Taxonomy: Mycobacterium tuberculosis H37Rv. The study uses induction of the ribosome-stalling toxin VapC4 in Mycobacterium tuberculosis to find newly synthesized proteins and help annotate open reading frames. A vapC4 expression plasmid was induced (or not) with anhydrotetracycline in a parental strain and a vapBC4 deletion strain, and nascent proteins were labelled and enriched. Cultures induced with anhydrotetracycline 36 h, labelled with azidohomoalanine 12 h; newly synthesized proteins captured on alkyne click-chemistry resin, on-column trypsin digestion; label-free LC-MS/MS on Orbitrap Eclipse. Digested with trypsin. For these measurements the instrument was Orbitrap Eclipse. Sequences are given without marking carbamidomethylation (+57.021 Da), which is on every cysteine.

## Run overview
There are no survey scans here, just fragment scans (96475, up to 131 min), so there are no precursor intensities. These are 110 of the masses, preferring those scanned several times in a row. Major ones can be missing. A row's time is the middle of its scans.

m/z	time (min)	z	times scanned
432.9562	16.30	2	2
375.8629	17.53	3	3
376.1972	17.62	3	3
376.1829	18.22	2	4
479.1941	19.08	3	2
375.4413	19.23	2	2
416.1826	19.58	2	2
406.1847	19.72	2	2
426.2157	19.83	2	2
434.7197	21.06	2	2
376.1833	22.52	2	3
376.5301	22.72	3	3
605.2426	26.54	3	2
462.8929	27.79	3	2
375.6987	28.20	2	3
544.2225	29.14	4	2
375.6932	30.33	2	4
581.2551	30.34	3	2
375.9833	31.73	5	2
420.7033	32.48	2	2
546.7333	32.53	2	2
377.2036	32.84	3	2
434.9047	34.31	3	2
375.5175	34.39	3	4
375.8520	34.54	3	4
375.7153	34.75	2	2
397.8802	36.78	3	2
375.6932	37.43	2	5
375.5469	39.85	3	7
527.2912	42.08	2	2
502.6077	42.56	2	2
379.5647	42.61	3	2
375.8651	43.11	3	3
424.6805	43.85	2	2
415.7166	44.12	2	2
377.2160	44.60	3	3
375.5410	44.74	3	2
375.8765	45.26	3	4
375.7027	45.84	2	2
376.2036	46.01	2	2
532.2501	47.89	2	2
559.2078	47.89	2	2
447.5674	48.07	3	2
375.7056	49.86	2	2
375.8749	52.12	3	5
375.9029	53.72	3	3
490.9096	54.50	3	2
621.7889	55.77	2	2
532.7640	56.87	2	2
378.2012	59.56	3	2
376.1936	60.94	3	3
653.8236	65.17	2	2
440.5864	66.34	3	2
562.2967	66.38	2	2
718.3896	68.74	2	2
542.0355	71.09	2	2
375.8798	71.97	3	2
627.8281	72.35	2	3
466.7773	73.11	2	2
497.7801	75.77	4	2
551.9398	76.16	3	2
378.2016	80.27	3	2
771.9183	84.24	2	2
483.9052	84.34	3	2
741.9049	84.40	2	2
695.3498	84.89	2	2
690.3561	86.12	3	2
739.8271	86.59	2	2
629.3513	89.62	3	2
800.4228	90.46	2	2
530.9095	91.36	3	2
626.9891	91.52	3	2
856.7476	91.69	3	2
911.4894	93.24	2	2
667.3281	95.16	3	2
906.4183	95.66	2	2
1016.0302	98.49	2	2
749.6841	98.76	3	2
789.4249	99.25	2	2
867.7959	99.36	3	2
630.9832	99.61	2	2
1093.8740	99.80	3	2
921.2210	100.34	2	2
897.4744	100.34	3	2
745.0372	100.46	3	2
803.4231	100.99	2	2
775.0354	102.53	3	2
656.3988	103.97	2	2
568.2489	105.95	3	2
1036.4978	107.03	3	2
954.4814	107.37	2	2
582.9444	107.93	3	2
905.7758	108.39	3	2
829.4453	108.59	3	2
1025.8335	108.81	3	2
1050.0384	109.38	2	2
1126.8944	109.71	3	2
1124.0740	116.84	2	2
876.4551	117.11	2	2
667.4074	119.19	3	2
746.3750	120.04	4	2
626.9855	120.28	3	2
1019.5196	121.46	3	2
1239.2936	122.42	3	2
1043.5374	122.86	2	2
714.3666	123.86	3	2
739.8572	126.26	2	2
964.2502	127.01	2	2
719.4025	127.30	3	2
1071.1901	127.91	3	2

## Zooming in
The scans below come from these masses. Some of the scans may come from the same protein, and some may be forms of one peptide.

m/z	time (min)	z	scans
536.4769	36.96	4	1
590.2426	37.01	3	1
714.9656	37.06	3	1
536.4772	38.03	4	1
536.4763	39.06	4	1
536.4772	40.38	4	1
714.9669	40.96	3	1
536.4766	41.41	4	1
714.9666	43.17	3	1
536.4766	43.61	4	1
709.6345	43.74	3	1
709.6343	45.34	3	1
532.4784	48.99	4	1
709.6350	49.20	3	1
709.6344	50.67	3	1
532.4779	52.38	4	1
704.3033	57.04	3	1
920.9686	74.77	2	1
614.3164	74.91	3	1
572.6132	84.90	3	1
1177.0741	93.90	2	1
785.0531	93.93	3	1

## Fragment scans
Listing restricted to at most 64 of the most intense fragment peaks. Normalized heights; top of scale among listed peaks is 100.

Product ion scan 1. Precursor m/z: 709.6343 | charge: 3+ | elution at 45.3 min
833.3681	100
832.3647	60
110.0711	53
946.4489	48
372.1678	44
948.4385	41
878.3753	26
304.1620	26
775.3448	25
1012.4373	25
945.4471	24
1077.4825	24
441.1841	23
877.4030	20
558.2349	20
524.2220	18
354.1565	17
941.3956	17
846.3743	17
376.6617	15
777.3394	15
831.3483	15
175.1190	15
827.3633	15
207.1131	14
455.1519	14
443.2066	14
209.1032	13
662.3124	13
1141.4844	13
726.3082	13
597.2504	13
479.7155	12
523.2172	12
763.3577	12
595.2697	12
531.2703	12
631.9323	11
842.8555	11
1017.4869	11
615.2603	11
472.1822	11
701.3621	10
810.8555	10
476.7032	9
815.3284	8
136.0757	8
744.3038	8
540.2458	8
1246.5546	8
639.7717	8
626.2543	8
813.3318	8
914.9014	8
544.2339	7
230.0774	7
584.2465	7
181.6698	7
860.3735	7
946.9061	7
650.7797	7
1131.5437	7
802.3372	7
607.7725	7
Putative IDs:
* AYHAMSSTHEANTMAM[Oxidation]MAR	toss-up, 55%
* AYHAMSSTHEANTMAMM[Oxidation]AR	toss-up, 45%
The fragments leave the site open.
From: ESAT-6-like protein EsxH (esxH, P9WNK3)
Peak assignments, taking the likeliest candidate: [(175.1190, "y1"), (524.2220, "y4"), (595.2697, "y5"), (726.3082, "y6"), (827.3633, "y7"), (941.3956, "y8"), (1012.4373, "y9"), (1141.4844, "y10"), (639.7717, "y11^2"), (777.3394, "y14^2"), (842.8555, "y15^2"), (878.3753, "y16^2"), (946.9061, "y17^2"), (372.1678, "b3"), (443.2066, "b4"), (558.2349, "b10^2"), (650.7797, "b12^2"), (802.3372, "b15^2"), (531.2703, "y5-CH4SO"), (662.3124, "y6-CH4SO"), (763.3577, "y7-CH4SO"), (877.4030, "y8-CH4SO"), (948.4385, "y9-CH4SO"), (1077.4825, "y10-CH4SO"), (607.7725, "y11-CH4SO^2"), (810.8555, "y15-CH4SO^2"), (846.3743, "y16-CH4SO^2"), (914.9014, "y17-CH4SO^2"), (354.1565, "b3-H2O"), (831.3483, "b8-H2O"), (207.1131, "a2"), (110.0711, "imm(H)"), (136.0757, "imm(Y)")]
Likely also present: GNDNALGPCVDER (2+, m/z 708.81): y2 304.1620, b5 472.1822, y6 775.3448, y7 832.3647, y8 945.4471

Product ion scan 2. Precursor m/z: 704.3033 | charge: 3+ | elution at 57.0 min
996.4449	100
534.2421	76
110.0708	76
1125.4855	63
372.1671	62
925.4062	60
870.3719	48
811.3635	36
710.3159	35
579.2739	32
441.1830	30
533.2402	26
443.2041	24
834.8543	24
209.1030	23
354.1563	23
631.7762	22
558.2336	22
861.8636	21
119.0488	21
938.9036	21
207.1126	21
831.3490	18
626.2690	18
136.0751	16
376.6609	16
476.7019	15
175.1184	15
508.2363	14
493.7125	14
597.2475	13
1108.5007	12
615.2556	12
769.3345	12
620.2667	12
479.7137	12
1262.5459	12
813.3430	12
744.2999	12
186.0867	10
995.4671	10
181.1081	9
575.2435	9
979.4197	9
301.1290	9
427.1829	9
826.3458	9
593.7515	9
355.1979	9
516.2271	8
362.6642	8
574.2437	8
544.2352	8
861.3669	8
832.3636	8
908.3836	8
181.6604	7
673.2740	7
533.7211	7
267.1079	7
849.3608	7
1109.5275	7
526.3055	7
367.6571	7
Putative IDs:
* AYHAMSSTHEANTMAMMAR	near certain, 99%
From: ESAT-6-like protein EsxH (esxH, P9WNK3)
Peak assignments: [(175.1184, "y1"), (508.2363, "y4"), (579.2739, "y5"), (710.3159, "y6"), (811.3635, "y7"), (925.4062, "y8"), (996.4449, "y9"), (1125.4855, "y10"), (1262.5459, "y11"), (631.7762, "y11^2"), (769.3345, "y14^2"), (834.8543, "y15^2"), (870.3719, "y16^2"), (938.9036, "y17^2"), (626.2690, "y17^3"), (372.1671, "b3"), (443.2041, "b4"), (574.2437, "b5"), (849.3608, "b8"), (493.7125, "b9^2"), (558.2336, "b10^2"), (593.7515, "b11^2"), (908.3836, "y8-NH3"), (979.4197, "y9-NH3"), (826.3458, "y15-NH3^2"), (861.3669, "y16-H2O^2"), (861.8636, "y16-NH3^2"), (354.1563, "b3-H2O"), (831.3490, "b8-H2O"), (207.1126, "a2"), (181.1081, "int HA-CO"), (186.0867, "int AN"), (209.1030, "int HA"), (267.1079, "int HE"), (301.1290, "int YH"), (110.0708, "imm(H)"), (136.0751, "imm(Y)")]

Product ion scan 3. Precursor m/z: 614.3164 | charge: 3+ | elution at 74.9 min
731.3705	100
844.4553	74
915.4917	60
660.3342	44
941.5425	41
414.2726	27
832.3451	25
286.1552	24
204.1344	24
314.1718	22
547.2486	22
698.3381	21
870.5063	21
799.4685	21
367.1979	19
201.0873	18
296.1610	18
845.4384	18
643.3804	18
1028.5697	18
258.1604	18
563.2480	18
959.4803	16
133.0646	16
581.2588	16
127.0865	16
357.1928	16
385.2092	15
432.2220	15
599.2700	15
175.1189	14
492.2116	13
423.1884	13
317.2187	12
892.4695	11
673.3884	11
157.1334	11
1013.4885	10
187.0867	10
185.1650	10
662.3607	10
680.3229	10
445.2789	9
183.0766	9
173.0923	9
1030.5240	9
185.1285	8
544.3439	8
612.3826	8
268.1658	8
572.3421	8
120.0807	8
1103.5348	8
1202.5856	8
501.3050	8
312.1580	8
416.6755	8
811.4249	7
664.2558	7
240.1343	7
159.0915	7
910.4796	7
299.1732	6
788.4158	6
Putative IDs:
* EPVDSAVLANGDEVQIGK	near certain, 99%
From: Glycogen accumulation regulator GarA (garA, P9WJA9)
Peak assignments: [(204.1344, "y2"), (317.2187, "y3"), (445.2789, "y4"), (544.3439, "y5"), (673.3884, "y6"), (788.4158, "y7"), (845.4384, "y8"), (959.4803, "y9"), (1030.5240, "y10"), (599.2700, "b6"), (698.3381, "b7"), (811.4249, "b8"), (1013.4885, "y10-NH3"), (423.1884, "b4-H2O"), (581.2588, "b6-H2O"), (680.3229, "b7-H2O")]
Likely also present: EALALALDQER (2+, m/z 614.83): y1 175.1189, b2 201.0873, b3 314.1718, b4 385.2092, y3 432.2220, y4 547.2486, y5 660.3342, y6 731.3705, y7 844.4553, y8 915.4917, y9 1028.5697

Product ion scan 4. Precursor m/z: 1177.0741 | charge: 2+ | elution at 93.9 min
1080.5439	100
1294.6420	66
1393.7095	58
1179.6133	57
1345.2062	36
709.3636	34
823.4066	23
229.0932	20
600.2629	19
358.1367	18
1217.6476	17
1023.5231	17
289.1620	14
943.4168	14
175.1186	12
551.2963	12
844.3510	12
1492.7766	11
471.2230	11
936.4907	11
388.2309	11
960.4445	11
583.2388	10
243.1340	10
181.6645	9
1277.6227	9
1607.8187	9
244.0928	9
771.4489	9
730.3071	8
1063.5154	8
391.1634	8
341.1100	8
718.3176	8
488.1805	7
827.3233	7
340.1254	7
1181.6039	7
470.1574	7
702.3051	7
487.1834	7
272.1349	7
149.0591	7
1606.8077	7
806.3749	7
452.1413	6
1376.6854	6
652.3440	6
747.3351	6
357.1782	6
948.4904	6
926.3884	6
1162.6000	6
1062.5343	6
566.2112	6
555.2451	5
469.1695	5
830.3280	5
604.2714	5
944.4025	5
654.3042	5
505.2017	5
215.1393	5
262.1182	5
Putative IDs:
* LENNEFNVVDVGSLNGTYVNR	near certain, 99%
From: Glycogen accumulation regulator GarA (garA, P9WJA9)
Peak assignments: [(175.1186, "y1"), (289.1620, "y2"), (388.2309, "y3"), (551.2963, "y4"), (652.3440, "y5"), (709.3636, "y6"), (823.4066, "y7"), (936.4907, "y8"), (1023.5231, "y9"), (1080.5439, "y10"), (1179.6133, "y11"), (1294.6420, "y12"), (1393.7095, "y13"), (1492.7766, "y14"), (1606.8077, "y15"), (243.1340, "b2"), (357.1782, "b3"), (471.2230, "b4"), (600.2629, "b5"), (747.3351, "b6"), (960.4445, "b8"), (272.1349, "y2-NH3"), (806.3749, "y7-NH3"), (1062.5343, "y10-H2O"), (1063.5154, "y10-NH3"), (1277.6227, "y12-NH3"), (1376.6854, "y13-NH3"), (583.2388, "b5-NH3"), (730.3071, "b6-NH3"), (844.3510, "b7-NH3"), (943.4168, "b8-NH3"), (215.1393, "a2"), (229.0932, "int NN"), (244.0928, "int EN"), (262.1182, "int FN"), (340.1254, "int ENN-H2O"), (358.1367, "int ENN"), (391.1634, "int NEF"), (505.2017, "int NNEF"), (1607.8187, "y15 13C")]

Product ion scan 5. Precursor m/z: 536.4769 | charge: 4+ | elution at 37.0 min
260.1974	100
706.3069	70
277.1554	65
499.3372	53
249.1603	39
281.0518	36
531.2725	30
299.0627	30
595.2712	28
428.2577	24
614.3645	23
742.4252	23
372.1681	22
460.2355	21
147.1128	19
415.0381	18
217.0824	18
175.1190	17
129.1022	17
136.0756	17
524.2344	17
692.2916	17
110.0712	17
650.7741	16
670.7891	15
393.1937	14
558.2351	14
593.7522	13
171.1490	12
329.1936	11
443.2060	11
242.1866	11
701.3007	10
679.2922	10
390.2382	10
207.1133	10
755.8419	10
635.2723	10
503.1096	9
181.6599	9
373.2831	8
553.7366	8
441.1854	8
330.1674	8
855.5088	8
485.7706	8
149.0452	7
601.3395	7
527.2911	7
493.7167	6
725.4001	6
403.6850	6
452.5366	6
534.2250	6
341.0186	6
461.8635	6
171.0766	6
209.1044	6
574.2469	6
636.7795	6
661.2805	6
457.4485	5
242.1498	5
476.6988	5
Relative to scan 2, this peptide measures about 31.99 Da heavier. Recurring here: that scan's b3, b4, b5, b9^2, b10^2, b11^2 and y1.
Putative IDs:
* AYHAMSSTHEANTM[Oxidation]AMM[Oxidation]AR	very likely, 95%
* AYHAMSSTHEANTM[Oxidation]AM[Oxidation]MAR	long shot, 5%
The fragments leave the site open.
From: ESAT-6-like protein EsxH (esxH, P9WNK3)
Peak assignments, taking the likeliest candidate: [(175.1190, "y1"), (393.1937, "y3"), (524.2344, "y4"), (595.2712, "y5"), (372.1681, "b3"), (443.2060, "b4"), (574.2469, "b5"), (661.2805, "b6"), (493.7167, "b9^2"), (558.2351, "b10^2"), (593.7522, "b11^2"), (650.7741, "b12^2"), (701.3007, "b13^2"), (329.1936, "y3-CH4SO"), (460.2355, "y4-CH4SO"), (531.2725, "y5-CH4SO"), (692.2916, "b13-H2O^2"), (207.1133, "a2"), (110.0712, "imm(H)"), (136.0756, "imm(Y)")]
Likely also present: TDLQDPVKR (2+, m/z 536.29): b2 217.0824, b3 330.1674, y4 499.3372, y5 614.3645, y6 742.4252, y7 855.5088

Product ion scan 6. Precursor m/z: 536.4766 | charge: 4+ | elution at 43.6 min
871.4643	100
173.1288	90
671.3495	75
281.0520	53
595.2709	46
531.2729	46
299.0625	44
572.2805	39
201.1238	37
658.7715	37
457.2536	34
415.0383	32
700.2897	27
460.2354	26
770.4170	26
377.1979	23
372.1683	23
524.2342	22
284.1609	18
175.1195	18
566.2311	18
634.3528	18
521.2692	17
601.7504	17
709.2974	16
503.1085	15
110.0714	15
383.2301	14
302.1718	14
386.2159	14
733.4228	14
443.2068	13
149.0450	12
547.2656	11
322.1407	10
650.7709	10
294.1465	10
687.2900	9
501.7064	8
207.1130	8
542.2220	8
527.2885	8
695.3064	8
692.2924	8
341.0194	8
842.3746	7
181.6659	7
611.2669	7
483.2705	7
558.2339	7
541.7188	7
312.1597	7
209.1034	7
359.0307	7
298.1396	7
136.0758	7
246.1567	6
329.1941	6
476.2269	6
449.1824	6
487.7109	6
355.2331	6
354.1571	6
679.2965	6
The same precursor as scan 5, but 7 min later. A modification may sit on another residue here, which would move the fragments between the two sites. The peaks in common include scan 5's b3, b4, y1, y4 and y5.
Putative IDs:
* AYHAM[Oxidation]SSTHEANTMAM[Oxidation]MAR	very likely, 95%
* AYHAM[Oxidation]SSTHEANTMAMM[Oxidation]AR	long shot, 5%
The fragments leave the site open.
From: ESAT-6-like protein EsxH (esxH, P9WNK3)
Peak assignments, taking the likeliest candidate: [(175.1195, "y1"), (246.1567, "y2"), (377.1979, "y3"), (524.2342, "y4"), (595.2709, "y5"), (298.1396, "y5^2"), (372.1683, "b3"), (443.2068, "b4"), (501.7064, "b9^2"), (566.2311, "b10^2"), (601.7504, "b11^2"), (658.7715, "b12^2"), (709.2974, "b13^2"), (460.2354, "y4-CH4SO"), (531.2729, "y5-CH4SO"), (354.1571, "b3-H2O"), (700.2897, "b13-H2O^2"), (207.1130, "a2"), (110.0714, "imm(H)"), (136.0758, "imm(Y)")]

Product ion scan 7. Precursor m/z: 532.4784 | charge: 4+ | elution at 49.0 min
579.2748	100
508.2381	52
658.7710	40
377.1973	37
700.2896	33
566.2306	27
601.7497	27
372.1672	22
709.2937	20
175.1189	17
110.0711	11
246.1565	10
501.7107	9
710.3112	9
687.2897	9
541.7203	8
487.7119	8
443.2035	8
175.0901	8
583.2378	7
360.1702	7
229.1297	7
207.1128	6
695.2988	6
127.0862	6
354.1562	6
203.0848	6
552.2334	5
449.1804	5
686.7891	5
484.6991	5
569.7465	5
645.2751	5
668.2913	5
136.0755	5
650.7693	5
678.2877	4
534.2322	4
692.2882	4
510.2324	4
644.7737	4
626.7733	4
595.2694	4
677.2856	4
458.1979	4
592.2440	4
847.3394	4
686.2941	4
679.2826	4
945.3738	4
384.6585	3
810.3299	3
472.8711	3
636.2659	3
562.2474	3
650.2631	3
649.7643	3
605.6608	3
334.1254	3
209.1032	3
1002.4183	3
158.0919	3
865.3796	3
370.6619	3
Compared with scan 6, this peptide measures about 15.99 Da lighter. Shared peaks include that scan's b9^2, b10^2, b11^2, b12^2, b13^2, y1, y2 and y3. Moved by the same mass: scan 6's y4 to 508.2381, y5 to 579.2748.
Putative IDs:
* AYHAM[Oxidation]SSTHEANTMAMMAR	near certain, 99%
From: ESAT-6-like protein EsxH (esxH, P9WNK3)
Peak assignments: [(175.1189, "y1"), (246.1565, "y2"), (377.1973, "y3"), (508.2381, "y4"), (579.2748, "y5"), (710.3112, "y6"), (372.1672, "b3"), (443.2035, "b4"), (1002.4183, "b9"), (501.7107, "b9^2"), (566.2306, "b10^2"), (601.7497, "b11^2"), (658.7710, "b12^2"), (709.2937, "b13^2"), (810.3299, "b15^2"), (158.0919, "y1-NH3"), (229.1297, "y2-NH3"), (360.1702, "y3-NH3"), (562.2474, "y5-NH3"), (354.1562, "b3-H2O"), (847.3394, "b8-H2O"), (649.7643, "b12-H2O^2"), (650.2631, "b12-NH3^2"), (700.2896, "b13-H2O^2"), (207.1128, "a2"), (175.0901, "int MA-CO"), (203.0848, "int MA"), (209.1032, "int HA"), (334.1254, "int MAM"), (110.0711, "imm(H)"), (136.0755, "imm(Y)"), (650.7693, "b12-NH3^2 13C")]

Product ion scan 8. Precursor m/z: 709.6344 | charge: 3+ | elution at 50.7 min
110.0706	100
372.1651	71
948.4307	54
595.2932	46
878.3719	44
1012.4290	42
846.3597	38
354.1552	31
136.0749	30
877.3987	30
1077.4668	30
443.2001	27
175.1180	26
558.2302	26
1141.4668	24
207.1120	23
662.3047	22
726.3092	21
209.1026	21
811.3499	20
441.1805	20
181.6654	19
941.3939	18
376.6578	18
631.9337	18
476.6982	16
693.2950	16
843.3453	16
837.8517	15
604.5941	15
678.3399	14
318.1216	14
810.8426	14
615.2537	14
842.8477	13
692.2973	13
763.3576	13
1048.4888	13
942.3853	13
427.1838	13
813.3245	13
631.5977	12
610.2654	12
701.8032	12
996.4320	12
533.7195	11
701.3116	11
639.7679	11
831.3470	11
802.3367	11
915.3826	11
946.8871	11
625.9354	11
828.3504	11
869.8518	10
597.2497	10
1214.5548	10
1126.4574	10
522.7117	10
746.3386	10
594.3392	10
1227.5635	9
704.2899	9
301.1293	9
The same neutral mass as scan 7, at another charge, but 2 min later. A modification may sit on another residue here, which would move the fragments between the two sites. The peaks in common include that scan's b3, b4 and y1.
Putative IDs:
* AYHAMSSTHEANTMAM[Oxidation]MAR	toss-up, 55%
* AYHAMSSTHEANTMAMM[Oxidation]AR	long shot, 35%
* AYHAMSSTHEANTM[Oxidation]AMMAR	long shot, 10%
The fragments leave the site open.
From: ESAT-6-like protein EsxH (esxH, P9WNK3)
Peak assignments, taking the likeliest candidate: [(175.1180, "y1"), (726.3092, "y6"), (941.3939, "y8"), (1012.4290, "y9"), (1141.4668, "y10"), (639.7679, "y11^2"), (842.8477, "y15^2"), (878.3719, "y16^2"), (946.8871, "y17^2"), (631.5977, "y17^3"), (372.1651, "b3"), (443.2001, "b4"), (558.2302, "b10^2"), (802.3367, "b15^2"), (662.3047, "y6-CH4SO"), (763.3576, "y7-CH4SO"), (877.3987, "y8-CH4SO"), (948.4307, "y9-CH4SO"), (810.8426, "y15-CH4SO^2"), (846.3597, "y16-CH4SO^2"), (869.8518, "y16-NH3^2"), (354.1552, "b3-H2O"), (831.3470, "b8-H2O"), (692.2973, "b13-H2O^2"), (207.1120, "a2"), (209.1026, "int HA"), (301.1293, "int YH"), (110.0706, "imm(H)"), (136.0749, "imm(Y)"), (631.9337, "y17^3 13C"), (811.3499, "y15-CH4SO^2 13C"), (843.3453, "y15^2 13C")]

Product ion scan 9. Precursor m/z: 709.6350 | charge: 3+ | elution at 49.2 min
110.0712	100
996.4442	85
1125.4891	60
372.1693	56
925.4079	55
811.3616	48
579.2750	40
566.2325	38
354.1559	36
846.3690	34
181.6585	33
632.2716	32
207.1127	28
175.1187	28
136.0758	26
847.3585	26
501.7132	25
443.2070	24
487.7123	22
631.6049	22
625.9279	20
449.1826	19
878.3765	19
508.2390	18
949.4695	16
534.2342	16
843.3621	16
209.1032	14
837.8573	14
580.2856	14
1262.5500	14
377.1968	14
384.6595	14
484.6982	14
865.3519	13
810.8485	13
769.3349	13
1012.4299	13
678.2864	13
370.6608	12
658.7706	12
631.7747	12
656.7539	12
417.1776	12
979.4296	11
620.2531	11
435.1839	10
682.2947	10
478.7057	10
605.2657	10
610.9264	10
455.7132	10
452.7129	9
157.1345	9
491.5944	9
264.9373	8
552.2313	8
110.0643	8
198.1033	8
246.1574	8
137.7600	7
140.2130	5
The same neutral mass as scan 7, at another charge and at about the same time. Recurring here: that scan's b9^2, b10^2, b12^2, y1, y2, y3, y4 and y5.
Putative IDs:
* AYHAM[Oxidation]SSTHEANTMAMMAR	near certain, 99%
From: ESAT-6-like protein EsxH (esxH, P9WNK3)
Peak assignments: [(175.1187, "y1"), (246.1574, "y2"), (377.1968, "y3"), (508.2390, "y4"), (579.2750, "y5"), (811.3616, "y7"), (925.4079, "y8"), (996.4442, "y9"), (1125.4891, "y10"), (1262.5500, "y11"), (631.7747, "y11^2"), (682.2947, "y12^2"), (769.3349, "y14^2"), (878.3765, "y16^2"), (631.6049, "y17^3"), (372.1693, "b3"), (443.2070, "b4"), (865.3519, "b8"), (501.7132, "b9^2"), (566.2325, "b10^2"), (658.7706, "b12^2"), (979.4296, "y9-NH3"), (846.3690, "y16-CH4SO^2"), (354.1559, "b3-H2O"), (207.1127, "a2"), (209.1032, "int HA"), (110.0712, "imm(H)"), (136.0758, "imm(Y)")]

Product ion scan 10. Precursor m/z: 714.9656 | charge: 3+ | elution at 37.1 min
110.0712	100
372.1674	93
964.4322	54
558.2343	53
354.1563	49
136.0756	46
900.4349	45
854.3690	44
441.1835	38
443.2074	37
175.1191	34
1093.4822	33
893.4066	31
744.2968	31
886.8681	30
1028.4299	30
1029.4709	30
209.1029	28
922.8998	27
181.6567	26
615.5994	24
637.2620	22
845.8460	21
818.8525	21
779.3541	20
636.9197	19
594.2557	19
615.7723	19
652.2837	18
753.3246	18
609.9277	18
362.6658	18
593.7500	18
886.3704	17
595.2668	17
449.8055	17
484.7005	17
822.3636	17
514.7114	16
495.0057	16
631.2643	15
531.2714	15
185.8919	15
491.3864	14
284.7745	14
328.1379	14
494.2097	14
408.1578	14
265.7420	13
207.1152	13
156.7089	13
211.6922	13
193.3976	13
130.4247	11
Putative IDs:
* AYHAMSSTHEANTM[Oxidation]AMM[Oxidation]AR	toss-up, 45%
* AYHAMSSTHEANTM[Oxidation]AM[Oxidation]MAR	toss-up, 40%
The fragments leave the site open.
From: ESAT-6-like protein EsxH (esxH, P9WNK3)
Peak assignments, taking the likeliest candidate: [(175.1191, "y1"), (595.2668, "y5"), (1028.4299, "y9"), (514.7114, "y9^2"), (886.3704, "y16^2"), (372.1674, "b3"), (443.2074, "b4"), (558.2343, "b10^2"), (593.7500, "b11^2"), (531.2714, "y5-CH4SO"), (779.3541, "y7-CH4SO"), (964.4322, "y9-CH4SO"), (1093.4822, "y10-CH4SO"), (854.3690, "y16-CH4SO^2"), (354.1563, "b3-H2O"), (484.7005, "b9-H2O^2"), (207.1152, "a2"), (110.0712, "imm(H)"), (136.0756, "imm(Y)"), (594.2557, "b11^2 13C"), (886.8681, "y16^2 13C")]

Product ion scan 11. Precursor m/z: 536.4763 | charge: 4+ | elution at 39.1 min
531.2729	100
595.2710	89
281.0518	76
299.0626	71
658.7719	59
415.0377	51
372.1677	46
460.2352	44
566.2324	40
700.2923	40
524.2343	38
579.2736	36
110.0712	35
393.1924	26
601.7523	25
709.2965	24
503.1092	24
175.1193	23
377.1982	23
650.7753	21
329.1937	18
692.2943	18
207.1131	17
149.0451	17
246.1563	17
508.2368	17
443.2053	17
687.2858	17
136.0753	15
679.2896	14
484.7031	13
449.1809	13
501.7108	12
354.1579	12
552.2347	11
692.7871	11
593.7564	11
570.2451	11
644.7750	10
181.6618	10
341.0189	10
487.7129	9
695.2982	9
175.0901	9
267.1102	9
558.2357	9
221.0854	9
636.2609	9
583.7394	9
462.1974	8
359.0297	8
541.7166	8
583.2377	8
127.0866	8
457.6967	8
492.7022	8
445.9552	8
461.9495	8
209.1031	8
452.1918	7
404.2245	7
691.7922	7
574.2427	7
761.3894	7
Putative IDs:
* AYHAM[Oxidation]SSTHEANTMAMM[Oxidation]AR	toss-up, 40%
* AYHAM[Oxidation]SSTHEANTM[Oxidation]AMMAR	long shot, 30%
* AYHAM[Oxidation]SSTHEANTMAM[Oxidation]MAR	long shot, 25%
The fragments leave the site open.
From: ESAT-6-like protein EsxH (esxH, P9WNK3)
Peak assignments, taking the likeliest candidate: [(175.1193, "y1"), (246.1563, "y2"), (393.1924, "y3"), (524.2343, "y4"), (595.2710, "y5"), (372.1677, "b3"), (443.2053, "b4"), (501.7108, "b9^2"), (566.2324, "b10^2"), (601.7523, "b11^2"), (658.7719, "b12^2"), (709.2965, "b13^2"), (329.1937, "y3-CH4SO"), (460.2352, "y4-CH4SO"), (531.2729, "y5-CH4SO"), (462.1974, "y8-H2O^2"), (354.1579, "b3-H2O"), (492.7022, "b9-H2O^2"), (700.2923, "b13-H2O^2"), (207.1131, "a2"), (209.1031, "int HA"), (267.1102, "int HE"), (452.1918, "int HEAN"), (110.0712, "imm(H)"), (136.0753, "imm(Y)")]

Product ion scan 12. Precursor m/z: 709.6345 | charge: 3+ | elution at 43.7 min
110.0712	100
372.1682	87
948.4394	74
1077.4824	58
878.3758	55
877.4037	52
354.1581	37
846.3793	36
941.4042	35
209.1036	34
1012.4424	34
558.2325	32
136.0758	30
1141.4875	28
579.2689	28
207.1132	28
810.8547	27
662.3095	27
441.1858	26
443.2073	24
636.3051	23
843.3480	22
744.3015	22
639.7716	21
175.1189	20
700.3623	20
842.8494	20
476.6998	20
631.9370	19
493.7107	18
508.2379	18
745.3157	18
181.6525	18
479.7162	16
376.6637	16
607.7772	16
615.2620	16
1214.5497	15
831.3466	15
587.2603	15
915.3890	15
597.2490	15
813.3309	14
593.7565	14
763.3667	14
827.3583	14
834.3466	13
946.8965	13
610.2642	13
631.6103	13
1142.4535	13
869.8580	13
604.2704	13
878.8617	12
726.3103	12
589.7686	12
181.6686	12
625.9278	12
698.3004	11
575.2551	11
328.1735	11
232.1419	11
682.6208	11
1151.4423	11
The same precursor as scan 9, but 5 min earlier. A modification may sit on another residue here, which would move the fragments between the two sites. The peaks in common include scan 9's b3, b4, y1, y4, y5 and y16^2.
Putative IDs:
* AYHAMSSTHEANTM[Oxidation]AMMAR	very likely, 95%
From: ESAT-6-like protein EsxH (esxH, P9WNK3)
Peak assignments: [(175.1189, "y1"), (508.2379, "y4"), (579.2689, "y5"), (726.3103, "y6"), (827.3583, "y7"), (941.4042, "y8"), (1012.4424, "y9"), (1141.4875, "y10"), (639.7716, "y11^2"), (842.8494, "y15^2"), (878.3758, "y16^2"), (946.8965, "y17^2"), (372.1682, "b3"), (443.2073, "b4"), (493.7107, "b9^2"), (558.2325, "b10^2"), (593.7565, "b11^2"), (662.3095, "y6-CH4SO"), (877.4037, "y8-CH4SO"), (948.4394, "y9-CH4SO"), (1077.4824, "y10-CH4SO"), (1214.5497, "y11-CH4SO"), (607.7772, "y11-CH4SO^2"), (810.8547, "y15-CH4SO^2"), (834.3466, "y15-NH3^2"), (869.8580, "y16-NH3^2"), (354.1581, "b3-H2O"), (831.3466, "b8-H2O"), (207.1132, "a2"), (209.1036, "int HA"), (110.0712, "imm(H)"), (136.0758, "imm(Y)"), (843.3480, "y15^2 13C")]

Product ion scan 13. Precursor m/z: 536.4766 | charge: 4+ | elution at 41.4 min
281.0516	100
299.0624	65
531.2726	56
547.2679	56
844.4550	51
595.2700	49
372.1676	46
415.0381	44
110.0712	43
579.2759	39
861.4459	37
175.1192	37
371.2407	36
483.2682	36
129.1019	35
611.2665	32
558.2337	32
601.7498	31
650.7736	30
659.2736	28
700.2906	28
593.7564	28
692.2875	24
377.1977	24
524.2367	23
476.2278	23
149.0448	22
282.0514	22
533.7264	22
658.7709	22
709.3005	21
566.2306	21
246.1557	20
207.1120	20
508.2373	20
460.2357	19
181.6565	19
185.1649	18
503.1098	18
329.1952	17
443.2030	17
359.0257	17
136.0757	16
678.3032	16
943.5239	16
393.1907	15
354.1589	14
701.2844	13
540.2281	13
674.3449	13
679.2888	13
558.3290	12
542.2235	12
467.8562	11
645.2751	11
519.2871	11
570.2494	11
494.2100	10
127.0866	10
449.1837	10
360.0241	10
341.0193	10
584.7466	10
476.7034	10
The same precursor as scan 6, but 2 min earlier. A modification may sit on another residue here, which would move the fragments between the two sites. The peaks in common include that scan's b4, b10^2, b11^2, b12^2, b13^2, y1, y2 and y3.
Putative IDs:
* AYHAM[Oxidation]SSTHEANTM[Oxidation]AMMAR	likely, 70%
* AYHAM[Oxidation]SSTHEANTMAM[Oxidation]MAR	long shot, 10%
* AYHAM[Oxidation]SSTHEANTMAMM[Oxidation]AR	long shot, 10%
The fragments leave the site open.
From: ESAT-6-like protein EsxH (esxH, P9WNK3)
Peak assignments, taking the likeliest candidate: [(175.1192, "y1"), (246.1557, "y2"), (377.1977, "y3"), (508.2373, "y4"), (579.2759, "y5"), (372.1676, "b3"), (443.2030, "b4"), (566.2306, "b10^2"), (601.7498, "b11^2"), (658.7709, "b12^2"), (709.3005, "b13^2"), (354.1589, "b3-H2O"), (700.2906, "b13-H2O^2"), (207.1120, "a2"), (110.0712, "imm(H)"), (136.0757, "imm(Y)"), (659.2736, "b12^2 13C")]

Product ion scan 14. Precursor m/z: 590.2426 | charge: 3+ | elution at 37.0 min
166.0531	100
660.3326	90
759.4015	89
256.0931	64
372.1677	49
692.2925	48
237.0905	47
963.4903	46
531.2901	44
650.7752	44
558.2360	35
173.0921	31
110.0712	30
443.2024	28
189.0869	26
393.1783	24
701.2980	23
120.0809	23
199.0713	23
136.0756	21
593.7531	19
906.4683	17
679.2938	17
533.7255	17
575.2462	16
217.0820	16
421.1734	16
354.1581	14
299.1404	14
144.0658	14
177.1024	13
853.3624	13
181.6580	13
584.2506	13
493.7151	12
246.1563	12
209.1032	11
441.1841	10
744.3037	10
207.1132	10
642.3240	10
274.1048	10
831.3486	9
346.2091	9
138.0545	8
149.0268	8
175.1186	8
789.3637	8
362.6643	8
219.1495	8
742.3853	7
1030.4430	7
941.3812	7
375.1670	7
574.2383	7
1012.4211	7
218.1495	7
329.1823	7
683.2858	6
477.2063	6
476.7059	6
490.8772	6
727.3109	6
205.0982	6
Compared with scan 12, this peptide measures about 358.18 Da lighter. Shared peaks include that scan's b3, b4, b9^2, b10^2 and b11^2.
Putative IDs:
* AYHAMSSTHEANTMAM[Oxidation]	near certain, 99%
From: ESAT-6-like protein EsxH (esxH, P9WNK3)
Peak assignments: [(166.0531, "y1"), (237.0905, "y2"), (372.1677, "b3"), (443.2024, "b4"), (574.2383, "b5"), (493.7151, "b9^2"), (558.2360, "b10^2"), (593.7531, "b11^2"), (650.7752, "b12^2"), (701.2980, "b13^2"), (173.0921, "y2-CH4SO"), (354.1581, "b3-H2O"), (831.3486, "b8-H2O"), (692.2925, "b13-H2O^2"), (207.1132, "a2"), (110.0712, "imm(H)"), (136.0756, "imm(Y)")]

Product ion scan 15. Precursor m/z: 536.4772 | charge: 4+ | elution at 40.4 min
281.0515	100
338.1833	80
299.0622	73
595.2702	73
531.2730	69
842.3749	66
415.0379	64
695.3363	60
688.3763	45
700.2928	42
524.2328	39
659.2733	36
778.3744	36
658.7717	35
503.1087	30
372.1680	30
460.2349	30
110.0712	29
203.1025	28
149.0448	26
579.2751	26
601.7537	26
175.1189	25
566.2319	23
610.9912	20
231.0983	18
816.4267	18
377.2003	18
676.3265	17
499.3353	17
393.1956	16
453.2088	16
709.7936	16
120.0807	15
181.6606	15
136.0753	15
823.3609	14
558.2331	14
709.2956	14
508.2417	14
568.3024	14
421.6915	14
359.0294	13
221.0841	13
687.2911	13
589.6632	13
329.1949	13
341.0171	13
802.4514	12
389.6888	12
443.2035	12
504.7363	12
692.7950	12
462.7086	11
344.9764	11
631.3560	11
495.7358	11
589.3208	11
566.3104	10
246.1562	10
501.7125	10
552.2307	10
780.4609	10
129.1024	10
Same precursor as scan 5, but 3 min later. A modification may sit on another residue here, which would move the fragments between the two sites. The peaks in common include scan 5's b3, b4, y1, y3, y4 and y5.
Putative IDs:
* AYHAM[Oxidation]SSTHEANTMAMM[Oxidation]AR	toss-up, 50%
* AYHAM[Oxidation]SSTHEANTMAM[Oxidation]MAR	long shot, 30%
* AYHAM[Oxidation]SSTHEANTM[Oxidation]AMMAR	long shot, 15%
The fragments leave the site open.
From: ESAT-6-like protein EsxH (esxH, P9WNK3)
Peak assignments, taking the likeliest candidate: [(175.1189, "y1"), (246.1562, "y2"), (393.1956, "y3"), (524.2328, "y4"), (595.2702, "y5"), (372.1680, "b3"), (443.2035, "b4"), (501.7125, "b9^2"), (566.2319, "b10^2"), (601.7537, "b11^2"), (658.7717, "b12^2"), (709.2956, "b13^2"), (329.1949, "y3-CH4SO"), (460.2349, "y4-CH4SO"), (531.2730, "y5-CH4SO"), (700.2928, "b13-H2O^2"), (110.0712, "imm(H)"), (136.0753, "imm(Y)"), (659.2733, "b12^2 13C"), (709.7936, "b13^2 13C")]

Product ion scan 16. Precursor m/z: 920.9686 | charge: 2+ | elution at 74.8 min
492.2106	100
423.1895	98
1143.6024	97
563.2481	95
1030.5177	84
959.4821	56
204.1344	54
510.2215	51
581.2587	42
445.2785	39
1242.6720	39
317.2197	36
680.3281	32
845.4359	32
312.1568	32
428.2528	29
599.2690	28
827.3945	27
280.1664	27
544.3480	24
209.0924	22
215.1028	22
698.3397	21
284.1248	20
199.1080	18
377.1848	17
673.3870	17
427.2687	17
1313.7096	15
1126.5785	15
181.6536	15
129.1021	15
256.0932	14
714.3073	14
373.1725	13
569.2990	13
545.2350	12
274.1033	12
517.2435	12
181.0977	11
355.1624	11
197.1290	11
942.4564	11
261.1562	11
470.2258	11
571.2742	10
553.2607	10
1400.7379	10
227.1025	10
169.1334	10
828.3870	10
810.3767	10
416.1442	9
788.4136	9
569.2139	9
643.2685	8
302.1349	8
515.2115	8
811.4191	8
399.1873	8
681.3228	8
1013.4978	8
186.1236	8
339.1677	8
The same neutral mass as scan 3, in a different charge state and at about the same time. Recurring here: that scan's y3, y4, y5, y6, y7, y8, y9 and y10.
Putative IDs:
* EPVDSAVLANGDEVQIGK	near certain, 99%
From: Glycogen accumulation regulator GarA (garA, P9WJA9)
Peak assignments: [(204.1344, "y2"), (317.2197, "y3"), (445.2785, "y4"), (544.3480, "y5"), (673.3870, "y6"), (788.4136, "y7"), (845.4359, "y8"), (959.4821, "y9"), (1030.5177, "y10"), (1143.6024, "y11"), (1242.6720, "y12"), (1313.7096, "y13"), (1400.7379, "y14"), (227.1025, "b2"), (599.2690, "b6"), (698.3397, "b7"), (811.4191, "b8"), (129.1021, "y1-H2O"), (186.1236, "y2-H2O"), (427.2687, "y4-H2O"), (428.2528, "y4-NH3"), (942.4564, "y9-NH3"), (1013.4978, "y10-NH3"), (1126.5785, "y11-NH3"), (209.0924, "b2-H2O"), (423.1895, "b4-H2O"), (510.2215, "b5-H2O"), (581.2587, "b6-H2O"), (680.3281, "b7-H2O"), (199.1080, "a2"), (571.2742, "a6"), (169.1334, "int PV-CO"), (197.1290, "int PV"), (215.1028, "int VD"), (256.0932, "int DSA-H2O"), (274.1033, "int DSA"), (284.1248, "int VDS-H2O"), (302.1349, "int VDS"), (312.1568, "int PVD"), (373.1725, "int VDSA"), (399.1873, "int PVDS"), (416.1442, "int NGDE"), (470.2258, "int PVDSA")]

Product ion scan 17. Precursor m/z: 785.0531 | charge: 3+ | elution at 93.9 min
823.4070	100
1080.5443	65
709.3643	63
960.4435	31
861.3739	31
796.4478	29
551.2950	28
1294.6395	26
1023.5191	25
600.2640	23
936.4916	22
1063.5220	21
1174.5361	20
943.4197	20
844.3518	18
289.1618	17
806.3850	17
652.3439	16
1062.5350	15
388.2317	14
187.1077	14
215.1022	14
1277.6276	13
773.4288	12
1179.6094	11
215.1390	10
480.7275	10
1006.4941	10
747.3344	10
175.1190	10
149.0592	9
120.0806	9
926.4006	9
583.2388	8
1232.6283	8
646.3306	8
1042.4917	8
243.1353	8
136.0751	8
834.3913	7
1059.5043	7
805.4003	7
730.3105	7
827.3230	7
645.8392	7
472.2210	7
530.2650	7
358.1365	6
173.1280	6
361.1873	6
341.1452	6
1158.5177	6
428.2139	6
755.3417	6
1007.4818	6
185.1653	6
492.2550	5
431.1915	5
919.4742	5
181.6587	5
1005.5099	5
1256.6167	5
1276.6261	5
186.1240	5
Same neutral mass as scan 4, in a different charge state and at about the same time. Shared peaks include that scan's y5, y6, y7, y8, y9, y10, y11 and y12.
Putative IDs:
* LENNEFNVVDVGSLNGTYVNR	near certain, 99%
From: Glycogen accumulation regulator GarA (garA, P9WJA9)
Peak assignments: [(175.1190, "y1"), (289.1618, "y2"), (388.2317, "y3"), (551.2950, "y4"), (652.3439, "y5"), (709.3643, "y6"), (823.4070, "y7"), (936.4916, "y8"), (1023.5191, "y9"), (1080.5443, "y10"), (1179.6094, "y11"), (1294.6395, "y12"), (243.1353, "b2"), (600.2640, "b5"), (747.3344, "b6"), (861.3739, "b7"), (960.4435, "b8"), (1059.5043, "b9"), (1174.5361, "b10"), (805.4003, "y7-H2O"), (806.3850, "y7-NH3"), (1005.5099, "y9-H2O"), (1006.4941, "y9-NH3"), (1062.5350, "y10-H2O"), (1063.5220, "y10-NH3"), (1276.6261, "y12-H2O"), (583.2388, "b5-NH3"), (730.3105, "b6-NH3"), (844.3518, "b7-NH3"), (943.4197, "b8-NH3"), (1042.4917, "b9-NH3"), (215.1390, "a2"), (187.1077, "int VD-CO"), (215.1022, "int VD"), (358.1365, "int ENN"), (361.1873, "int FNV"), (428.2139, "int NVVD"), (120.0806, "imm(F)"), (136.0751, "imm(Y)")]

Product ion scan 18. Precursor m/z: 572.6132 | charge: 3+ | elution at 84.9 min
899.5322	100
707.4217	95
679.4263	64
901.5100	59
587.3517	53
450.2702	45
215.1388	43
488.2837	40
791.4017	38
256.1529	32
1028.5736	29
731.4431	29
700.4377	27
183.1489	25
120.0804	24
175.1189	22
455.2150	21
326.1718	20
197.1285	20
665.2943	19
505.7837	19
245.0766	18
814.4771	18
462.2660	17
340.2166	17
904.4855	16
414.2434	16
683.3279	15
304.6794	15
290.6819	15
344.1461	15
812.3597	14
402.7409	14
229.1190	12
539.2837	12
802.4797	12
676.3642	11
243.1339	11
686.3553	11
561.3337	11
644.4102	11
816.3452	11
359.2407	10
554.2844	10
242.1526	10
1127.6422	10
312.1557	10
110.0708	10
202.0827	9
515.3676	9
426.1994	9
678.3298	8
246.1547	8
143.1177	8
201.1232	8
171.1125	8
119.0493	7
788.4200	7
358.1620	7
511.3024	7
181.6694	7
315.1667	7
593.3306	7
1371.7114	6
Putative IDs:
* HPDSDIFLDDVTVSR	very likely, 90%
From: Glycogen accumulation regulator GarA (garA, P9WJA9)
Peak assignments: [(175.1189, "y1"), (462.2660, "y4"), (561.3337, "y5"), (676.3642, "y6"), (791.4017, "y7"), (904.4855, "y8"), (665.2943, "b6"), (812.3597, "b7"), (110.0708, "imm(H)"), (120.0804, "imm(F)")]
Likely also present: TGVRPPVPLDEVEPASEIVKR (4+, m/z 572.82): b5 511.3024, y4 515.3676, y5 644.4102, b7 707.4217, y6 731.4431, y7 802.4797, y8 899.5322, y9 1028.5736, y10 1127.6422, y12 1371.7114

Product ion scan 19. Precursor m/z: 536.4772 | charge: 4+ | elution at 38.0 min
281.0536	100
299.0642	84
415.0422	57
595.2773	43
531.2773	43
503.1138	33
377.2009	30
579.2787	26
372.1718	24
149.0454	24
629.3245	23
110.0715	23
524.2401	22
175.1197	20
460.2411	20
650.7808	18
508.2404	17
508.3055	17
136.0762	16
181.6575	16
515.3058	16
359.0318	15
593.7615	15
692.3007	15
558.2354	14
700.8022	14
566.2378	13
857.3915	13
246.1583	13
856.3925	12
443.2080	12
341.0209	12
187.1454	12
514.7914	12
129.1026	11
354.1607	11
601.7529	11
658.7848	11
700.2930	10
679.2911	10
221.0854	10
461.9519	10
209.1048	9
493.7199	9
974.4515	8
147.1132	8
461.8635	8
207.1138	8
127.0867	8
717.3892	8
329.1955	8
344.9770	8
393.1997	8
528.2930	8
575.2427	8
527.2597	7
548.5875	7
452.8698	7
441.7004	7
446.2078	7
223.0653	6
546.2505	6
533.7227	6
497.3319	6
The same precursor as scan 5. A modification may sit on another residue here, which would move the fragments between the two sites. Recurring here: that scan's b4, b9^2, b10^2, b11^2, b12^2, y1, y4 and y5.
Putative IDs:
* AYHAMSSTHEANTM[Oxidation]AM[Oxidation]MAR	toss-up, 50%
* AYHAMSSTHEANTM[Oxidation]AMM[Oxidation]AR	long shot, 30%
* AYHAM[Oxidation]SSTHEANTMAM[Oxidation]MAR	long shot, 5%
The fragments leave the site open.
From: ESAT-6-like protein EsxH (esxH, P9WNK3)
Peak assignments, taking the likeliest candidate: [(175.1197, "y1"), (246.1583, "y2"), (377.2009, "y3"), (524.2401, "y4"), (595.2773, "y5"), (372.1718, "b3"), (443.2080, "b4"), (493.7199, "b9^2"), (558.2354, "b10^2"), (593.7615, "b11^2"), (650.7808, "b12^2"), (460.2411, "y4-CH4SO"), (531.2773, "y5-CH4SO"), (354.1607, "b3-H2O"), (692.3007, "b13-H2O^2"), (207.1138, "a2"), (110.0715, "imm(H)"), (136.0762, "imm(Y)")]

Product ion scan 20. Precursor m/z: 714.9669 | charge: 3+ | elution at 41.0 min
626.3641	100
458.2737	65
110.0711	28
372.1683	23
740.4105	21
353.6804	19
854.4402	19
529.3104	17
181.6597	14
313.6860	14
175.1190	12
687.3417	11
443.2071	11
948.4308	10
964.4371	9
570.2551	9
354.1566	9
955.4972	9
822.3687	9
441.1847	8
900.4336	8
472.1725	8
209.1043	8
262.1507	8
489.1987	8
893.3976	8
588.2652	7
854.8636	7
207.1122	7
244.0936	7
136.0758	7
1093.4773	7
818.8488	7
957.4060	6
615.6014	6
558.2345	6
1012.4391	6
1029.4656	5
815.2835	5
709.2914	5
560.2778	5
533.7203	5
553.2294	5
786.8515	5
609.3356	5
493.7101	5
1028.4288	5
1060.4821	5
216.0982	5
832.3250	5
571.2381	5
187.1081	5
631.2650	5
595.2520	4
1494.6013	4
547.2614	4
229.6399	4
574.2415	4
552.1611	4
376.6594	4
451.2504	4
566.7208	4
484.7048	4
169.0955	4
Putative IDs:
* AYHAMSSTHEANTM[Oxidation]AM[Oxidation]MAR	toss-up, 40%
* AYHAMSSTHEANTM[Oxidation]AMM[Oxidation]AR	long shot, 30%
* AYHAMSSTHEANTMAM[Oxidation]M[Oxidation]AR	long shot, 15%
The fragments leave the site open.
From: ESAT-6-like protein EsxH (esxH, P9WNK3)
Peak assignments, taking the likeliest candidate: [(175.1190, "y1"), (957.4060, "y8"), (1028.4288, "y9"), (372.1683, "b3"), (443.2071, "b4"), (574.2415, "b5"), (493.7101, "b9^2"), (558.2345, "b10^2"), (893.3976, "y8-CH4SO"), (964.4371, "y9-CH4SO"), (1093.4773, "y10-CH4SO"), (354.1566, "b3-H2O"), (484.7048, "b9-H2O^2"), (207.1122, "a2"), (709.2914, "prec-NH3^3"), (110.0711, "imm(H)"), (136.0758, "imm(Y)")]
Likely also present: VSGTNEVSDGNETNNPAPVSR (3+, m/z 715.33): b2 187.1081, y2 262.1507, y4 458.2737, y5 529.3104, b6 588.2652, y6 626.3641, y7 740.4105, y9 955.4972

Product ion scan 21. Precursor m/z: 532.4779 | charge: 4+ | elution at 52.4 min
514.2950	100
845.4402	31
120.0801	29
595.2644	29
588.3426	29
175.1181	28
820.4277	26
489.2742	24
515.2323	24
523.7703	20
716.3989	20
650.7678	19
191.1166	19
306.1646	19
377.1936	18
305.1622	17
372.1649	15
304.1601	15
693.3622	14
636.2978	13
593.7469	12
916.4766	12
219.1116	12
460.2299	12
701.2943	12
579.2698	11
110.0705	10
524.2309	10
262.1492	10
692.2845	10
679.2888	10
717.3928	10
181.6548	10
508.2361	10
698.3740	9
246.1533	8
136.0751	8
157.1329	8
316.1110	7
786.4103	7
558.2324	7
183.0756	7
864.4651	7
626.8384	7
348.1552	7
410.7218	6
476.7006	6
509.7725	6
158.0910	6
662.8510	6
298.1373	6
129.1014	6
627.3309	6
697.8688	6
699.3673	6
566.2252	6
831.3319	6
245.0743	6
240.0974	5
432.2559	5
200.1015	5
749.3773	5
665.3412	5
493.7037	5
The same neutral mass as scan 9, in a different charge state, but 3 min later. A modification may sit on another residue here, which would move the fragments between the two sites. Recurring here: that scan's b3, y1, y2 and y3.
Putative IDs:
* AYHAMSSTHEANTMAM[Oxidation]MAR	toss-up, 60%
* AYHAMSSTHEANTM[Oxidation]AMMAR	long shot, 35%
The fragments leave the site open.
From: ESAT-6-like protein EsxH (esxH, P9WNK3)
Peak assignments, taking the likeliest candidate: [(175.1181, "y1"), (246.1533, "y2"), (377.1936, "y3"), (524.2309, "y4"), (595.2644, "y5"), (298.1373, "y5^2"), (372.1649, "b3"), (493.7037, "b9^2"), (558.2324, "b10^2"), (593.7469, "b11^2"), (650.7678, "b12^2"), (701.2943, "b13^2"), (158.0910, "y1-NH3"), (460.2299, "y4-CH4SO"), (831.3319, "b8-H2O"), (692.2845, "b13-H2O^2"), (110.0705, "imm(H)"), (136.0751, "imm(Y)")]

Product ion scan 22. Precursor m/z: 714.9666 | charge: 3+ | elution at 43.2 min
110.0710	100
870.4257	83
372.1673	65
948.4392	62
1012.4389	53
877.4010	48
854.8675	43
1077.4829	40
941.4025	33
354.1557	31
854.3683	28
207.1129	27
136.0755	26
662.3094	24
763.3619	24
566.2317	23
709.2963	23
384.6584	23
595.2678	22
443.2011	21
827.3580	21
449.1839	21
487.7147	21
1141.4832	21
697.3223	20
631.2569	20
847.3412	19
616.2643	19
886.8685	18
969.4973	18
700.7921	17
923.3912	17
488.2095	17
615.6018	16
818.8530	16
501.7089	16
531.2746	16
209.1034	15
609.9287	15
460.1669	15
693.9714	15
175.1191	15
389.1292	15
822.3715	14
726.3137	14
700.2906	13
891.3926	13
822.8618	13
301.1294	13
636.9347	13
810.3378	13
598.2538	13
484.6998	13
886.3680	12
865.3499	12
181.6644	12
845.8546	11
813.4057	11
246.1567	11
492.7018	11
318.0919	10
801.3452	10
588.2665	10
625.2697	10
The same neutral mass as scan 5, at another charge, but 6 min later. A modification may sit on another residue here, which would move the fragments between the two sites. The peaks in common include scan 5's b3, b4, y1 and y5.
Putative IDs:
* AYHAM[Oxidation]SSTHEANTMAMM[Oxidation]AR	toss-up, 50%
* AYHAM[Oxidation]SSTHEANTMAM[Oxidation]MAR	toss-up, 45%
The fragments leave the site open.
From: ESAT-6-like protein EsxH (esxH, P9WNK3)
Peak assignments, taking the likeliest candidate: [(175.1191, "y1"), (246.1567, "y2"), (595.2678, "y5"), (726.3137, "y6"), (827.3580, "y7"), (941.4025, "y8"), (1012.4389, "y9"), (1141.4832, "y10"), (886.3680, "y16^2"), (636.9347, "y17^3"), (372.1673, "b3"), (443.2011, "b4"), (865.3499, "b8"), (501.7089, "b9^2"), (566.2317, "b10^2"), (709.2963, "b13^2"), (810.3378, "b15^2"), (531.2746, "y5-CH4SO"), (662.3094, "y6-CH4SO"), (763.3619, "y7-CH4SO"), (877.4010, "y8-CH4SO"), (923.3912, "y8-H2O"), (948.4392, "y9-CH4SO"), (1077.4829, "y10-CH4SO"), (631.2569, "y11-NH3^2"), (854.3683, "y16-CH4SO^2"), (354.1557, "b3-H2O"), (847.3412, "b8-H2O"), (492.7018, "b9-H2O^2"), (700.2906, "b13-H2O^2"), (207.1129, "a2"), (209.1034, "int HA"), (301.1294, "int YH"), (110.0710, "imm(H)"), (136.0755, "imm(Y)"), (700.7921, "b13-H2O^2 13C"), (854.8675, "y16-CH4SO^2 13C"), (886.8685, "y16^2 13C")]
Likely also present: ASDDAVGVPPACGGR (2+, m/z 714.83): b4 389.1292, b5 460.1669, y8 813.4057, y9 870.4257, y10 969.4973

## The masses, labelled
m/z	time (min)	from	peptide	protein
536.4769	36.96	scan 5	AYHAMSSTHEANTM[Oxidation]AMM[Oxidation]AR (site uncertain)	esxH
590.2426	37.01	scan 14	AYHAMSSTHEANTMAM[Oxidation]	esxH
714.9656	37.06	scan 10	AYHAMSSTHEANTM[Oxidation]AMM[Oxidation]AR (site uncertain)	esxH
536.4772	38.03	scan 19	AYHAMSSTHEANTM[Oxidation]AM[Oxidation]MAR (site uncertain)	esxH
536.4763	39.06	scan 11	AYHAM[Oxidation]SSTHEANTMAMM[Oxidation]AR (site uncertain)	esxH
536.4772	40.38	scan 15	AYHAM[Oxidation]SSTHEANTMAMM[Oxidation]AR (site uncertain)	esxH
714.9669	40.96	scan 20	AYHAMSSTHEANTM[Oxidation]AM[Oxidation]MAR (site uncertain)	esxH
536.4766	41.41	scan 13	AYHAM[Oxidation]SSTHEANTM[Oxidation]AMMAR (site uncertain)	esxH
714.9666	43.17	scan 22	AYHAM[Oxidation]SSTHEANTMAMM[Oxidation]AR (site uncertain)	esxH
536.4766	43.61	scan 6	AYHAM[Oxidation]SSTHEANTMAM[Oxidation]MAR (site uncertain)	esxH
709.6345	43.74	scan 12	AYHAMSSTHEANTM[Oxidation]AMMAR	esxH
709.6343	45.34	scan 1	AYHAMSSTHEANTMAM[Oxidation]MAR (site uncertain)	esxH
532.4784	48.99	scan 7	AYHAM[Oxidation]SSTHEANTMAMMAR	esxH
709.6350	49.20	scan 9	AYHAM[Oxidation]SSTHEANTMAMMAR	esxH
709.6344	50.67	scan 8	AYHAMSSTHEANTMAM[Oxidation]MAR (site uncertain)	esxH
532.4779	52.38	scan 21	AYHAMSSTHEANTMAM[Oxidation]MAR (site uncertain)	esxH
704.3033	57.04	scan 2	AYHAMSSTHEANTMAMMAR	esxH
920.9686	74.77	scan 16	EPVDSAVLANGDEVQIGK	garA
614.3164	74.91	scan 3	EPVDSAVLANGDEVQIGK	garA
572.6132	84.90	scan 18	HPDSDIFLDDVTVSR	garA
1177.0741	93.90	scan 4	LENNEFNVVDVGSLNGTYVNR	garA
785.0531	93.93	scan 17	LENNEFNVVDVGSLNGTYVNR	garA

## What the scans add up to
- Scans 1, 2, 5, 6, 7, 8, 9, 10, 11, 12, 13, 14, 15, 19, 20, 21 and 22: 2 peptides of ESAT-6-like protein EsxH (esxH, P9WNK3). These scans cover residues 68-86 of its 96 residues.
- Scans 3, 4, 16, 17 and 18: 3 peptides of Glycogen accumulation regulator GarA (garA, P9WJA9). These scans cover residues 82-96 and 103-141 of its 162 residues.